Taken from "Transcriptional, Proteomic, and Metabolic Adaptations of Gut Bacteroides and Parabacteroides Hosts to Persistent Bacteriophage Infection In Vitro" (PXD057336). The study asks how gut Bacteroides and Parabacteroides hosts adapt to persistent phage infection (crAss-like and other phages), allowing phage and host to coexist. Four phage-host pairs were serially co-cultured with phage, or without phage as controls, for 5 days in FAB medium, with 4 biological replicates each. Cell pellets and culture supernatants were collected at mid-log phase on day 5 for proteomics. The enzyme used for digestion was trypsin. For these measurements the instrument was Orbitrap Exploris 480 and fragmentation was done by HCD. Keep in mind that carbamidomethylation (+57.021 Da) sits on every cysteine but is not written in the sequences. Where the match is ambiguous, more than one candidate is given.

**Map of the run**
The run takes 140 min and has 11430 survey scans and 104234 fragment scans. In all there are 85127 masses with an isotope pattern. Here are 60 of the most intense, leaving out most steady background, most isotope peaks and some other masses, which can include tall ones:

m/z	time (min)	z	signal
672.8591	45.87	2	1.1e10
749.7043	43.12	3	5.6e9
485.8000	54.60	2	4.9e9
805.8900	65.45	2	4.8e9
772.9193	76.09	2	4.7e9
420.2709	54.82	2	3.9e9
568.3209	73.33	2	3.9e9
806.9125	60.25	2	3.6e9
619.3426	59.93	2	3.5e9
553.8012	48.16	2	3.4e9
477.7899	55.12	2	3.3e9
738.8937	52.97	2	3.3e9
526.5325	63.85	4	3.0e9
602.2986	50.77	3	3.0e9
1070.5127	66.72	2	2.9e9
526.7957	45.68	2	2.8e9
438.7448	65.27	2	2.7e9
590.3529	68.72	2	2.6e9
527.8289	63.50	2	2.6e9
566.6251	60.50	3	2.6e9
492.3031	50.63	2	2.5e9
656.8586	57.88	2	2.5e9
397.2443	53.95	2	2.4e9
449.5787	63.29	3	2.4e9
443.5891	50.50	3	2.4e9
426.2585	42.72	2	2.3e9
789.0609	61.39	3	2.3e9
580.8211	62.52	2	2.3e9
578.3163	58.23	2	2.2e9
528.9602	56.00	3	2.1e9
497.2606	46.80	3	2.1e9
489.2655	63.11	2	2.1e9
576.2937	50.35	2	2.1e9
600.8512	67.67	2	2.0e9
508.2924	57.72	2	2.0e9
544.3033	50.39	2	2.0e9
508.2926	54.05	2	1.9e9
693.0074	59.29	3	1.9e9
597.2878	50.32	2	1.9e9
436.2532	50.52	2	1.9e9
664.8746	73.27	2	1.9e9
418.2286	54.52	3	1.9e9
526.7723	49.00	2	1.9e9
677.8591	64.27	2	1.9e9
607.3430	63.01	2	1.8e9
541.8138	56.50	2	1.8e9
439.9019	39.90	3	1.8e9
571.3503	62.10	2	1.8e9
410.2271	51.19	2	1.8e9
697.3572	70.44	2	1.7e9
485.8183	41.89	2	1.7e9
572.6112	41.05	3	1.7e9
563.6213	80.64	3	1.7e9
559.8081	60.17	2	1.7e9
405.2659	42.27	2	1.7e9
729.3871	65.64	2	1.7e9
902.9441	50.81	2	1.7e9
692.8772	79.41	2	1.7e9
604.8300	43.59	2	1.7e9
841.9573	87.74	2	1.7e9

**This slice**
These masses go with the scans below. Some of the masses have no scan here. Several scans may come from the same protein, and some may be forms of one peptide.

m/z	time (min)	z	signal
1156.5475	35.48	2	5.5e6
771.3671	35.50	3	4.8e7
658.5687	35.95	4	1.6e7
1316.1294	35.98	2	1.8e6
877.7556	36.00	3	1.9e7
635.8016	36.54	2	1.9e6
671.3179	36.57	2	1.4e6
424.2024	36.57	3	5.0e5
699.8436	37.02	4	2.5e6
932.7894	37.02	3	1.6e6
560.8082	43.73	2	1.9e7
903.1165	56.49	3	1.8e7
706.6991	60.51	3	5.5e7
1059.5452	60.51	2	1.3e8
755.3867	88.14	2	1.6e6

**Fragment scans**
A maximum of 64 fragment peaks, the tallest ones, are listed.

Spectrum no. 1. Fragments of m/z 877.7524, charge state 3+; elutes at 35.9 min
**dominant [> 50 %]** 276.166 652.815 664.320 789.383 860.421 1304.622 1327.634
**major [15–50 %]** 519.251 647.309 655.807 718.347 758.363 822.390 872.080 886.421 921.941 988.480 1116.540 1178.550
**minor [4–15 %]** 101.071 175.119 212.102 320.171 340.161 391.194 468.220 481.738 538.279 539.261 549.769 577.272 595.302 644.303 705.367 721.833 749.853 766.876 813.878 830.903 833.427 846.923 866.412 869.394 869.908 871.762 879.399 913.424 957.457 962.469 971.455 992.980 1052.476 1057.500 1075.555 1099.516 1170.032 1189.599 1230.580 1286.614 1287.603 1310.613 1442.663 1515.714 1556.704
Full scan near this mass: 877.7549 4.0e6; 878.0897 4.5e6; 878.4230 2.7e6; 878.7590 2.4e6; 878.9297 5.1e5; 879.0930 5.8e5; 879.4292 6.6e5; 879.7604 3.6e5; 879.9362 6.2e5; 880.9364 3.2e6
Sequences that fit:
1) YREQKQELNDPNQQAAAQQDTR	0.99
From: Protein translocase subunit SecA (secA, A0AAQ0LVM8, Bacteroides intestinalis)
Ion assignments:
y1: 175.119
y2: 276.166
y3: 391.194
y4: 519.251
y5: 647.309
y6: 718.347
y7: 789.383
y8: 860.421
y9: 988.480
y10: 1116.540
y11: 1230.580
y12: 1327.634
y12 2+: 664.320
y13: 1442.663
y13 2+: 721.833
y14: 1556.704
b2: 320.171
b4: 577.272
b5: 705.367
b6: 833.427
b7: 962.469
b7 2+: 481.738
b8: 1075.555
b8 2+: 538.279
b9: 1189.599
b9 2+: 595.302
b10: 1304.622
b10 2+: 652.815
b12: 1515.714
b12 2+: 758.363
b13 2+: 822.390
b14 2+: 886.421
b15 2+: 921.941
b16 2+: 957.457
b17 2+: 992.980
b20 2+: 1178.550
y9-NH3: 971.455
y10-NH3: 1099.516
y10-H2O 2+: 549.769
y12-NH3: 1310.613
y12-NH3 2+: 655.807
b10-H2O: 1286.614
b10-NH3: 1287.603
b10-NH3 2+: 644.303
b12-NH3 2+: 749.853
b13-NH3 2+: 813.878
b15-NH3 2+: 913.424
b20-NH3 2+: 1170.032
parent-NH3 3+: 872.080
PN internal: 212.102
PNQ internal: 340.161
PNQQ internal: 468.220
immonium Q: 101.071

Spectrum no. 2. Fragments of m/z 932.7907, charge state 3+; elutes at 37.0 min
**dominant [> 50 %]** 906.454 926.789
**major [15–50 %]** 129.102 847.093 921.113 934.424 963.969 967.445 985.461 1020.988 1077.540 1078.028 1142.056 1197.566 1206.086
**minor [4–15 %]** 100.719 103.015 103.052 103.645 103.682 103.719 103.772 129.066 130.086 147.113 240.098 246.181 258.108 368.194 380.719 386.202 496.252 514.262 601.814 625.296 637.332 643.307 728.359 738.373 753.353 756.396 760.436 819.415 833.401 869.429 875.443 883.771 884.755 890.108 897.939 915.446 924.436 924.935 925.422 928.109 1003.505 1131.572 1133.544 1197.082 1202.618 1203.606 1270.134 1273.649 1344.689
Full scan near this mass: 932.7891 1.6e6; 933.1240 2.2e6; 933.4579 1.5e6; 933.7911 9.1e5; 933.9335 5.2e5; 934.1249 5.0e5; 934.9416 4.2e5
Sequences that fit:
1) EQKQELNDPNQQAAAQQDTREQVK	0.99
From: Protein translocase subunit SecA (secA, A0AAQ0LVM8, Bacteroides intestinalis)
Ion assignments:
y1: 147.113
y2: 246.181
y6: 760.436
y6 2+: 380.719
y8: 1003.505
y9: 1131.572
y10: 1202.618
y10 2+: 601.814
y11: 1273.649
y11 2+: 637.332
y12: 1344.689
y16 2+: 906.454
y17 2+: 963.969
y18 2+: 1020.988
y19 2+: 1077.540
y20 2+: 1142.056
y21 2+: 1206.086
y22 2+: 1270.134
y22 3+: 847.093
b2: 258.108
b3: 386.202
b4: 514.262
b5: 643.307
b6: 756.396
b8: 985.461
b15 2+: 833.401
y1-H2O: 129.102
y1-NH3: 130.086
y13-NH3 2+: 728.359
y16-NH3 2+: 897.939
y20-NH3 2+: 1133.544
y21-H2O 2+: 1197.082
y21-NH3 2+: 1197.566
b2-H2O: 240.098
b3-H2O: 368.194
b4-H2O: 496.252
b5-H2O: 625.296
b6-H2O: 738.373
b8-H2O: 967.445
b13-H2O 2+: 753.353
parent-H2O 3+: 926.789

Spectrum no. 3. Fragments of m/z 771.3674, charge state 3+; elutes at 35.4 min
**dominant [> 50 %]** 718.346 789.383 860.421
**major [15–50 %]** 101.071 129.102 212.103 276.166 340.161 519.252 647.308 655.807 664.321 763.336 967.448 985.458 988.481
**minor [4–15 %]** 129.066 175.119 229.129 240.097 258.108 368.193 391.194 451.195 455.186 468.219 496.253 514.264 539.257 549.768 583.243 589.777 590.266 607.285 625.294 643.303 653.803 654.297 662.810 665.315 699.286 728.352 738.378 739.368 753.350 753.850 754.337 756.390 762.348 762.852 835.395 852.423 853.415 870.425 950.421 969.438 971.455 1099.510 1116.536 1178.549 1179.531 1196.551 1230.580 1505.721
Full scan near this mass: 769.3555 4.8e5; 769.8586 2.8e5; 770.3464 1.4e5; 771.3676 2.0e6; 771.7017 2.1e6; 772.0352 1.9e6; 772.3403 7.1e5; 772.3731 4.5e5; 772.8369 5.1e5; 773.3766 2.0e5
Relative to scan 1, the neutral mass is about 319.15 Da lighter. The peaks in common include that scan's y5, y6, y7, y8, y9, y10, y11 and y12 2+. Shifted by that mass: scan 1's b6 to 514.264 (b4 here), b7 to 643.303 (b5 here), b8 to 756.390 (b6 here), b9 to 870.425 (b7 here), b10 to 985.458 (b8 here).
Sequences that fit:
1) EQKQELNDPNQQAAAQQDTR	0.99
From: Protein translocase subunit SecA (secA, A0AAQ0LVM8, Bacteroides intestinalis)
Ion assignments:
y1: 175.119
y2: 276.166
y3: 391.194
y4: 519.252
y5: 647.308
y6: 718.346
y7: 789.383
y8: 860.421
y9: 988.481
y10: 1116.536
y11: 1230.580
y12 2+: 664.321
y15 2+: 835.395
y19 3+: 728.352
b2: 258.108
b4: 514.264
b5: 643.303
b6: 756.390
b7: 870.425
b8: 985.458
b10: 1196.551
b11 2+: 662.810
y9-NH3: 971.455
y10-NH3: 1099.510
y10-H2O 2+: 549.768
y11-NH3 2+: 607.285
y12-NH3 2+: 655.807
b2-H2O: 240.097
b3-H2O: 368.193
b4-H2O: 496.253
b5-H2O: 625.294
b6-H2O: 738.378
b6-NH3: 739.368
b7-H2O: 852.423
b8-H2O: 967.448
b10-H2O: 1178.549
b10-NH3: 1179.531
b10-H2O 2+: 589.777
b10-NH3 2+: 590.266
b11-H2O 2+: 653.803
b11-NH3 2+: 654.297
b13-H2O 2+: 753.350
b13-NH3 2+: 753.850
PN internal: 212.103
PNQ internal: 340.161
DPNQ internal: 455.186
PNQQ internal: 468.219
PNQQA internal: 539.257
immonium Q: 101.071

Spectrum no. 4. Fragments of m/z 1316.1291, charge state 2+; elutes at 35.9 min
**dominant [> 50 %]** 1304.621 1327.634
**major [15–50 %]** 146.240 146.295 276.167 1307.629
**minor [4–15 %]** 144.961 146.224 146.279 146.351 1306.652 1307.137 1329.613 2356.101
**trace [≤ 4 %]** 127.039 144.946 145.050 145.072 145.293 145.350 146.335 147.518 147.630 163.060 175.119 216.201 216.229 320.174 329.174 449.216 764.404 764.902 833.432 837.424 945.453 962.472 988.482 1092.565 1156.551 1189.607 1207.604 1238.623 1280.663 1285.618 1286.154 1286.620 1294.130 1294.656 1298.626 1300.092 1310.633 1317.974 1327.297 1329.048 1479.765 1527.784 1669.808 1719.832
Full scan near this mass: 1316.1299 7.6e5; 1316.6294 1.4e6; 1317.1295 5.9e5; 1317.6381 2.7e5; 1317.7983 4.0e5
The same neutral mass as scan 1, in a different charge state and at about the same time. The peaks in common include that scan's b6, b7, b9, b10, y1, y2, y9 and y12.
Sequences that fit:
1) YREQKQELNDPNQQAAAQQDTR	0.90
From: Protein translocase subunit SecA (secA, A0AAQ0LVM8, Bacteroides intestinalis)
Ion assignments:
y1: 175.119
y2: 276.167
y9: 988.482
y12: 1327.634
y15: 1669.808
y20 2+: 1156.551
b2: 320.174
b3: 449.216
b6: 833.432
b7: 962.472
b9: 1189.607
b10: 1304.621
b20: 2356.101
y12-NH3: 1310.633
b7-NH3: 945.453
b10-H2O: 1286.620
parent-H2O 2+: 1307.137
parent-NH3 2+: 1307.629

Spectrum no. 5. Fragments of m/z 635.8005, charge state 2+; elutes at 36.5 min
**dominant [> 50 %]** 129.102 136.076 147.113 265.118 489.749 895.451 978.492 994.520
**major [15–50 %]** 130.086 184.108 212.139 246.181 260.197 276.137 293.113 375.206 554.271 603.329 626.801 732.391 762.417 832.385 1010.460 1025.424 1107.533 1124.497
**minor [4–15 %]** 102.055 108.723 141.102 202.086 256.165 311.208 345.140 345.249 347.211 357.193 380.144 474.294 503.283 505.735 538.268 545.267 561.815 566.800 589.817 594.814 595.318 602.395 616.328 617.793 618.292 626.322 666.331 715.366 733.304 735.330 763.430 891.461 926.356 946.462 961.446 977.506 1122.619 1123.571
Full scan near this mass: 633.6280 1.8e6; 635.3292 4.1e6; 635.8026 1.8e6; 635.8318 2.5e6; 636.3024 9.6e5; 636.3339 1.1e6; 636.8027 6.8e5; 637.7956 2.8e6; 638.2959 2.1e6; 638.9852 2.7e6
Sequences that fit:
1) YESECKEVVK	0.99
From: Protein translocase subunit SecA (secA, A0AAQ0LVM8, Bacteroides intestinalis)
Ion assignments:
y1: 147.113
y2: 246.181
y3: 345.249
y4: 474.294
y6: 762.417
y7: 891.461
y8: 978.492
y8 2+: 489.749
y9: 1107.533
y9 2+: 554.271
b2: 293.113
b3: 380.144
b7: 926.356
b8: 1025.424
b9: 1124.497
y1-H2O: 129.102
y1-NH3: 130.086
y9-H2O 2+: 545.267
a2: 265.118
parent-H2O 2+: 626.801
immonium E: 102.055
immonium Y: 136.076

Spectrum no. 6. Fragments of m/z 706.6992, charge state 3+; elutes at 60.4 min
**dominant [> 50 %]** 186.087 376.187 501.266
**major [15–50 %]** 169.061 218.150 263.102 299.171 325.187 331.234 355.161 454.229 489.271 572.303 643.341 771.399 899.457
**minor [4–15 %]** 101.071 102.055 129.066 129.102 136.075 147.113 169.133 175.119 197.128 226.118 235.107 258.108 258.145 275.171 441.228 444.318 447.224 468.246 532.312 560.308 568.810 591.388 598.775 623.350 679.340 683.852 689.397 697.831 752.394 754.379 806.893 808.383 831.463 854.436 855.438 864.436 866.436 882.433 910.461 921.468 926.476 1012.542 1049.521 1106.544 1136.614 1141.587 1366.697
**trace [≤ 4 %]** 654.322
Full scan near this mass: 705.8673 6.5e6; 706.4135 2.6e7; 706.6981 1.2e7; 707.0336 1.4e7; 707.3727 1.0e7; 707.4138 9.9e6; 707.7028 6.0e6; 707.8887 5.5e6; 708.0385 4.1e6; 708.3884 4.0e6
Sequences that fit:
1) GQIPVQEPQEIQQAAPEQK	0.99
From: Protein translocase subunit SecA (secA, A0AAQ0LVM8, Bacteroides intestinalis)
Ion assignments:
y1: 147.113
y2: 275.171
y4: 501.266
y5: 572.303
y6: 643.341
y7: 771.399
y8: 899.457
y9: 1012.542
y10: 1141.587
y12: 1366.697
y12 2+: 683.852
y16 2+: 910.461
b2: 186.087
b3: 299.171
b6: 623.350
b7: 752.394
b10: 1106.544
y1-H2O: 129.102
y2-NH3: 258.145
y7-NH3: 754.379
y8-NH3: 882.433
y8-H2O 2+: 441.228
b2-NH3: 169.061
PV-CO internal: 169.133
PV internal: 197.128
PQ internal: 226.118
QE internal: 258.108
PVQ internal: 325.187
QEP internal: 355.161
PVQE internal: 454.229
PQEI internal: 468.246
PVQEPQ internal: 679.340
immonium Q: 101.071
immonium E: 102.055

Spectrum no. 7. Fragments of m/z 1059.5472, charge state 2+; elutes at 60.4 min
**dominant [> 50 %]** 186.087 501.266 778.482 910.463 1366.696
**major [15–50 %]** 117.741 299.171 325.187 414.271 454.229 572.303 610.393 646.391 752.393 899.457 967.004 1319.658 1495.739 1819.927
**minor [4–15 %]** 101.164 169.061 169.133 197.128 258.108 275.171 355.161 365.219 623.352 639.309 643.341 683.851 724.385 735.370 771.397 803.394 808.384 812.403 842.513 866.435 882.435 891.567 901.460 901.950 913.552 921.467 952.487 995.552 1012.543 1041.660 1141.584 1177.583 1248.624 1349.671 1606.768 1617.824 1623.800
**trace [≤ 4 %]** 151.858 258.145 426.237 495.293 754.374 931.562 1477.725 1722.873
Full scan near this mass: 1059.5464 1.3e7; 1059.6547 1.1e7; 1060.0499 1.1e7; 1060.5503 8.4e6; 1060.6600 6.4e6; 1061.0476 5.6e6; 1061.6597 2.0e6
Same neutral mass as scan 6, in a different charge state and at about the same time. Shared peaks include that scan's y6, y7, y8, y9, y10, y12, y12 2+ and y16 2+.
Sequences that fit:
1) GQIPVQEPQEIQQAAPEQK	0.99
From: Protein translocase subunit SecA (secA, A0AAQ0LVM8, Bacteroides intestinalis)
Ion assignments:
y2: 275.171
y4: 501.266
y5: 572.303
y6: 643.341
y7: 771.397
y8: 899.457
y9: 1012.543
y10: 1141.584
y12: 1366.696
y12 2+: 683.851
y13: 1495.739
y14: 1623.800
y14 2+: 812.403
y15: 1722.873
y16: 1819.927
y16 2+: 910.463
y17 2+: 967.004
b2: 186.087
b3: 299.171
b5: 495.293
b6: 623.352
b7: 752.393
b15: 1617.824
y2-NH3: 258.145
y7-NH3: 754.374
y8-NH3: 882.435
y12-NH3: 1349.671
y13-H2O: 1477.725
y14-NH3: 1606.768
y14-H2O 2+: 803.394
y16-H2O 2+: 901.460
y16-NH3 2+: 901.950
b2-NH3: 169.061
b7-NH3: 735.370
PV-CO internal: 169.133
PV internal: 197.128
QE internal: 258.108
PVQ internal: 325.187
QEP internal: 355.161
PVQE internal: 454.229

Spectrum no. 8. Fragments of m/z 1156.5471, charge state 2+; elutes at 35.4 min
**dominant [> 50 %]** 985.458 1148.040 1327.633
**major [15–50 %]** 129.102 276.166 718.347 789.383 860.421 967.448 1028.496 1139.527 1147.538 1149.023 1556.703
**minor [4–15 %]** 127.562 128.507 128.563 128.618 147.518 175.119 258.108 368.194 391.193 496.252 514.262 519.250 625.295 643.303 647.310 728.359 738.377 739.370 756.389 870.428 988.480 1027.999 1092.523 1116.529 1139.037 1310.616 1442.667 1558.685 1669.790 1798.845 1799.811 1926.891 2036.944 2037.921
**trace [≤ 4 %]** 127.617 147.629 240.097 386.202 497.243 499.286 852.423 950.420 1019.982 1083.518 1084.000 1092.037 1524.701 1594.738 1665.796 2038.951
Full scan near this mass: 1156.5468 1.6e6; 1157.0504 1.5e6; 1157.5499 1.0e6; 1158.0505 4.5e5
Same neutral mass as scan 3, at another charge and at about the same time. The peaks in common include that scan's y3, y4, y5, y6, y7, y8, y9 and y10.
Sequences that fit:
1) EQKQELNDPNQQAAAQQDTR	0.99
From: Protein translocase subunit SecA (secA, A0AAQ0LVM8, Bacteroides intestinalis)
Ion assignments:
y1: 175.119
y2: 276.166
y3: 391.193
y4: 519.250
y5: 647.310
y6: 718.347
y7: 789.383
y8: 860.421
y9: 988.480
y10: 1116.529
y12: 1327.633
y13: 1442.667
y14: 1556.703
y15: 1669.790
y16: 1798.845
y17: 1926.891
y18 2+: 1027.999
b2: 258.108
b3: 386.202
b4: 514.262
b5: 643.303
b6: 756.389
b7: 870.428
b8: 985.458
b14: 1594.738
b15: 1665.796
y12-NH3: 1310.616
y19-NH3 2+: 1083.518
b2-H2O: 240.097
b3-H2O: 368.194
b4-H2O: 496.252
b5-H2O: 625.295
b6-H2O: 738.377
b7-H2O: 852.423
b8-H2O: 967.448
parent-H2O 2+: 1147.538
parent-NH3 2+: 1148.040
KQEL internal: 499.286
y18 2+ M+1: 1028.496

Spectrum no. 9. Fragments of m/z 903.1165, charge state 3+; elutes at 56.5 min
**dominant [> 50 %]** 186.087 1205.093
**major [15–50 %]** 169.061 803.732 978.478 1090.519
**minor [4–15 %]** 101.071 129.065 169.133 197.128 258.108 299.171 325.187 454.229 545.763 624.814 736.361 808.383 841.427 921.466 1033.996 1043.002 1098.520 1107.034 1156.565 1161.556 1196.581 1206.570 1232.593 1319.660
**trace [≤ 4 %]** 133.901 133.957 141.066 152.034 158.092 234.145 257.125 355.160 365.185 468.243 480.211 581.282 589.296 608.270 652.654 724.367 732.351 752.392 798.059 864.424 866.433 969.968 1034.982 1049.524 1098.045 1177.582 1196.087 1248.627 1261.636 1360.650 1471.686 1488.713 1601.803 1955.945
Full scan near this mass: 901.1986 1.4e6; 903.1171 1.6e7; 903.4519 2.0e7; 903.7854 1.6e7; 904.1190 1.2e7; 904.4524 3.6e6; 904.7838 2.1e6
Against scan 7, the neutral mass is about 589.25 Da heavier. Recurring here: that scan's b2, b3 and b7. Shifted by that mass: that scan's y2 to 864.424 (y7 here), y4 to 1090.519 (y9 here), y5 to 1161.556 (y10 here), y6 to 1232.593 (y11 here), y7 to 1360.650 (y12 here).
Sequences that fit:
1) GQIPVQEPQEIQQAAPEQKQDMSK	0.99
From: Protein translocase subunit SecA (secA, A0AAQ0LVM8, Bacteroides intestinalis)
Ion assignments:
y2: 234.145
y3: 365.185
y4: 480.211
y5: 608.270
y6: 736.361
y7: 864.424
y9: 1090.519
y9 2+: 545.763
y10: 1161.556
y10 2+: 581.282
y11: 1232.593
y12: 1360.650
y13: 1488.713
y14: 1601.803
y17: 1955.945
y17 2+: 978.478
y18 2+: 1043.002
y19 2+: 1107.034
y20 2+: 1156.565
y21 2+: 1205.093
y21 3+: 803.732
y22 2+: 1261.636
y22 3+: 841.427
b2: 186.087
b3: 299.171
b7: 752.392
y13-NH3: 1471.686
y17-NH3 2+: 969.968
y18-H2O 2+: 1033.996
y19-NH3 2+: 1098.520
y21-H2O 2+: 1196.087
y21-NH3 2+: 1196.581
b2-NH3: 169.061
a2: 158.092
PV-CO internal: 169.133
PV internal: 197.128
QQ internal: 257.125
QE internal: 258.108
PVQ internal: 325.187
QEP internal: 355.160
PVQE internal: 454.229
PQEI internal: 468.243
PQEIQQ internal: 724.367
immonium Q: 101.071

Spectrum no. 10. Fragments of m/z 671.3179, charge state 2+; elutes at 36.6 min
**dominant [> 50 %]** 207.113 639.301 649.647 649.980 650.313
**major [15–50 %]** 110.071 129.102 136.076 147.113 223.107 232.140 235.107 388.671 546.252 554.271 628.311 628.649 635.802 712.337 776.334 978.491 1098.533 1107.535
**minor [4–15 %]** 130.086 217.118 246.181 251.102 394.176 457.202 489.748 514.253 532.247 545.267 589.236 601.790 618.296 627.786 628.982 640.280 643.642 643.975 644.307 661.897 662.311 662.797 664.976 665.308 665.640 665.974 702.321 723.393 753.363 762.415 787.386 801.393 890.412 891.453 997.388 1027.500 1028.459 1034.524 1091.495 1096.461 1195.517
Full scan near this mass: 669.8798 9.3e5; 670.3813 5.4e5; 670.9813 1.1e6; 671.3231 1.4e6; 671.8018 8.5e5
Compared with scan 5, this peptide measures about 71.03 Da heavier. The peaks in common include that scan's y1, y2, y6, y7, y8, y8 2+, y9 and y9 2+. Shifted by that mass: scan 5's b7 to 997.388 (b8 here), b8 to 1096.461 (b9 here), b9 to 1195.517 (b10 here).
Sequences that fit:
1) AYESECKEVVK	0.99
From: Protein translocase subunit SecA (secA, A0AAQ0LVM8, Bacteroides intestinalis)
Ion assignments:
y1: 147.113
y2: 246.181
y6: 762.415
y7: 891.453
y8: 978.491
y8 2+: 489.748
y9: 1107.535
y9 2+: 554.271
y10 2+: 635.802
b2: 235.107
b8: 997.388
b9: 1096.461
b10: 1195.517
y1-H2O: 129.102
y1-NH3: 130.086
y9-H2O 2+: 545.267
a2: 207.113
parent-H2O 2+: 662.311
immonium Y: 136.076

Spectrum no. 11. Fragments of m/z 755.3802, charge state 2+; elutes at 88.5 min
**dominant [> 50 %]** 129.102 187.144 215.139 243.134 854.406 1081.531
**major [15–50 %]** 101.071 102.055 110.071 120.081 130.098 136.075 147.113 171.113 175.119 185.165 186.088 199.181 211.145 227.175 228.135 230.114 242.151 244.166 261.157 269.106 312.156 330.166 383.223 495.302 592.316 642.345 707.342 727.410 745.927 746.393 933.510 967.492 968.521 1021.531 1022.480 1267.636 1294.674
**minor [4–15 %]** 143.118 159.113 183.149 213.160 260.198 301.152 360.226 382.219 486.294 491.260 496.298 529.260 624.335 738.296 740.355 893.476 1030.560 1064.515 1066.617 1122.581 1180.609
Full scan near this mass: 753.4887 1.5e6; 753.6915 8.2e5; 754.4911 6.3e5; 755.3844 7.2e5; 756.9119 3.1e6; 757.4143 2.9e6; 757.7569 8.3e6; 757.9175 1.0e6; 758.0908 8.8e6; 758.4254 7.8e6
Sequences that fit:
1) LESVNLFDTMVNK	0.90
From: Protein translocase subunit SecA (secA, A0AAQ0LVM8, Bacteroides intestinalis)
Ion assignments:
y1: 147.113
y2: 261.157
y3: 360.226
y4: 491.260
y5: 592.316
y6: 707.342
y7: 854.406
y8: 967.492
y9: 1081.531
y10: 1180.609
y11: 1267.636
b2: 243.134
b3: 330.166
y1-H2O: 129.102
y9-NH3: 1064.515
b3-H2O: 312.156
a2: 215.139
parent-H2O 2+: 746.393
NL internal: 228.135
SVN internal: 301.152
immonium E: 102.055
immonium F: 120.081

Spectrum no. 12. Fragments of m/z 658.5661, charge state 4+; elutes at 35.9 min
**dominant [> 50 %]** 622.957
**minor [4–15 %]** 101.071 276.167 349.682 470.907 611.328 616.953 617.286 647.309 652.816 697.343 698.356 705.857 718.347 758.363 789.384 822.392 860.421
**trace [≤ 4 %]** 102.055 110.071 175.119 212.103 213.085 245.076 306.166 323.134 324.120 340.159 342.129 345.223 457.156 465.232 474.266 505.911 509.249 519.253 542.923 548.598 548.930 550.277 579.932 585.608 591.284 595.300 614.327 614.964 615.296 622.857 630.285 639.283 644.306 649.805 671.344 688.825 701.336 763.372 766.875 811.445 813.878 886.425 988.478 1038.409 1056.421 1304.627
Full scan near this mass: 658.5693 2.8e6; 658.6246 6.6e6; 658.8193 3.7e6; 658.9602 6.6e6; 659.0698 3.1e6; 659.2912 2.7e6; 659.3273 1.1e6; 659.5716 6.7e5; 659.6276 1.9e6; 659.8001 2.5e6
The same neutral mass as scan 1, at another charge and at about the same time. Shared peaks include scan 1's y1, y2, y4, y5, y6, y7, y8 and y9.
Sequences that fit:
1) YREQKQELNDPNQQAAAQQDTR	0.99
From: Protein translocase subunit SecA (secA, A0AAQ0LVM8, Bacteroides intestinalis)
Ion assignments:
y1: 175.119
y2: 276.167
y4: 519.253
y5: 647.309
y6: 718.347
y7: 789.384
y8: 860.421
y9: 988.478
b9 2+: 595.300
b10: 1304.627
b10 2+: 652.816
b11 2+: 701.336
b12 2+: 758.363
b12 3+: 505.911
b13 2+: 822.392
b13 3+: 548.598
b14 2+: 886.425
b14 3+: 591.284
b15 3+: 614.964
y5-NH3: 630.285
b10-NH3 2+: 644.306
b13-NH3 2+: 813.878
PNQ internal: 340.159
immonium Q: 101.071
immonium E: 102.055
b13 3+ M+1: 548.930
b15 3+ M+1: 615.296

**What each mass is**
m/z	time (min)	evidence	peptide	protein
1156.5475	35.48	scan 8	EQKQELNDPNQQAAAQQDTR	secA
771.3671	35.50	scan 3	EQKQELNDPNQQAAAQQDTR	secA
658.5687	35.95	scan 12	YREQKQELNDPNQQAAAQQDTR	secA
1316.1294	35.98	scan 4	YREQKQELNDPNQQAAAQQDTR	secA
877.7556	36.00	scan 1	YREQKQELNDPNQQAAAQQDTR	secA
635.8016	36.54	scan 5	YESECKEVVK	secA
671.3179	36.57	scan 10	AYESECKEVVK	secA
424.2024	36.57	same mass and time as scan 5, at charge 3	YESECKEVVK	secA
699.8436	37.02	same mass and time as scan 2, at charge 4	EQKQELNDPNQQAAAQQDTREQVK	secA
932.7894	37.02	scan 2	EQKQELNDPNQQAAAQQDTREQVK	secA
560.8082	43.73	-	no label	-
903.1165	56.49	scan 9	GQIPVQEPQEIQQAAPEQKQDMSK	secA
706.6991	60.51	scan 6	GQIPVQEPQEIQQAAPEQK	secA
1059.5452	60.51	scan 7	GQIPVQEPQEIQQAAPEQK	secA
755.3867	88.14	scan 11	LESVNLFDTMVNK	secA

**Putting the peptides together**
- Scans 1, 2, 3, 4, 5, 6, 7, 8, 9, 10, 11 and 12: 8 peptides of Protein translocase subunit SecA (secA, A0AAQ0LVM8, Bacteroides intestinalis). These scans cover residues 938-948, 993-1005 and 1017-1066 of its 1098 residues.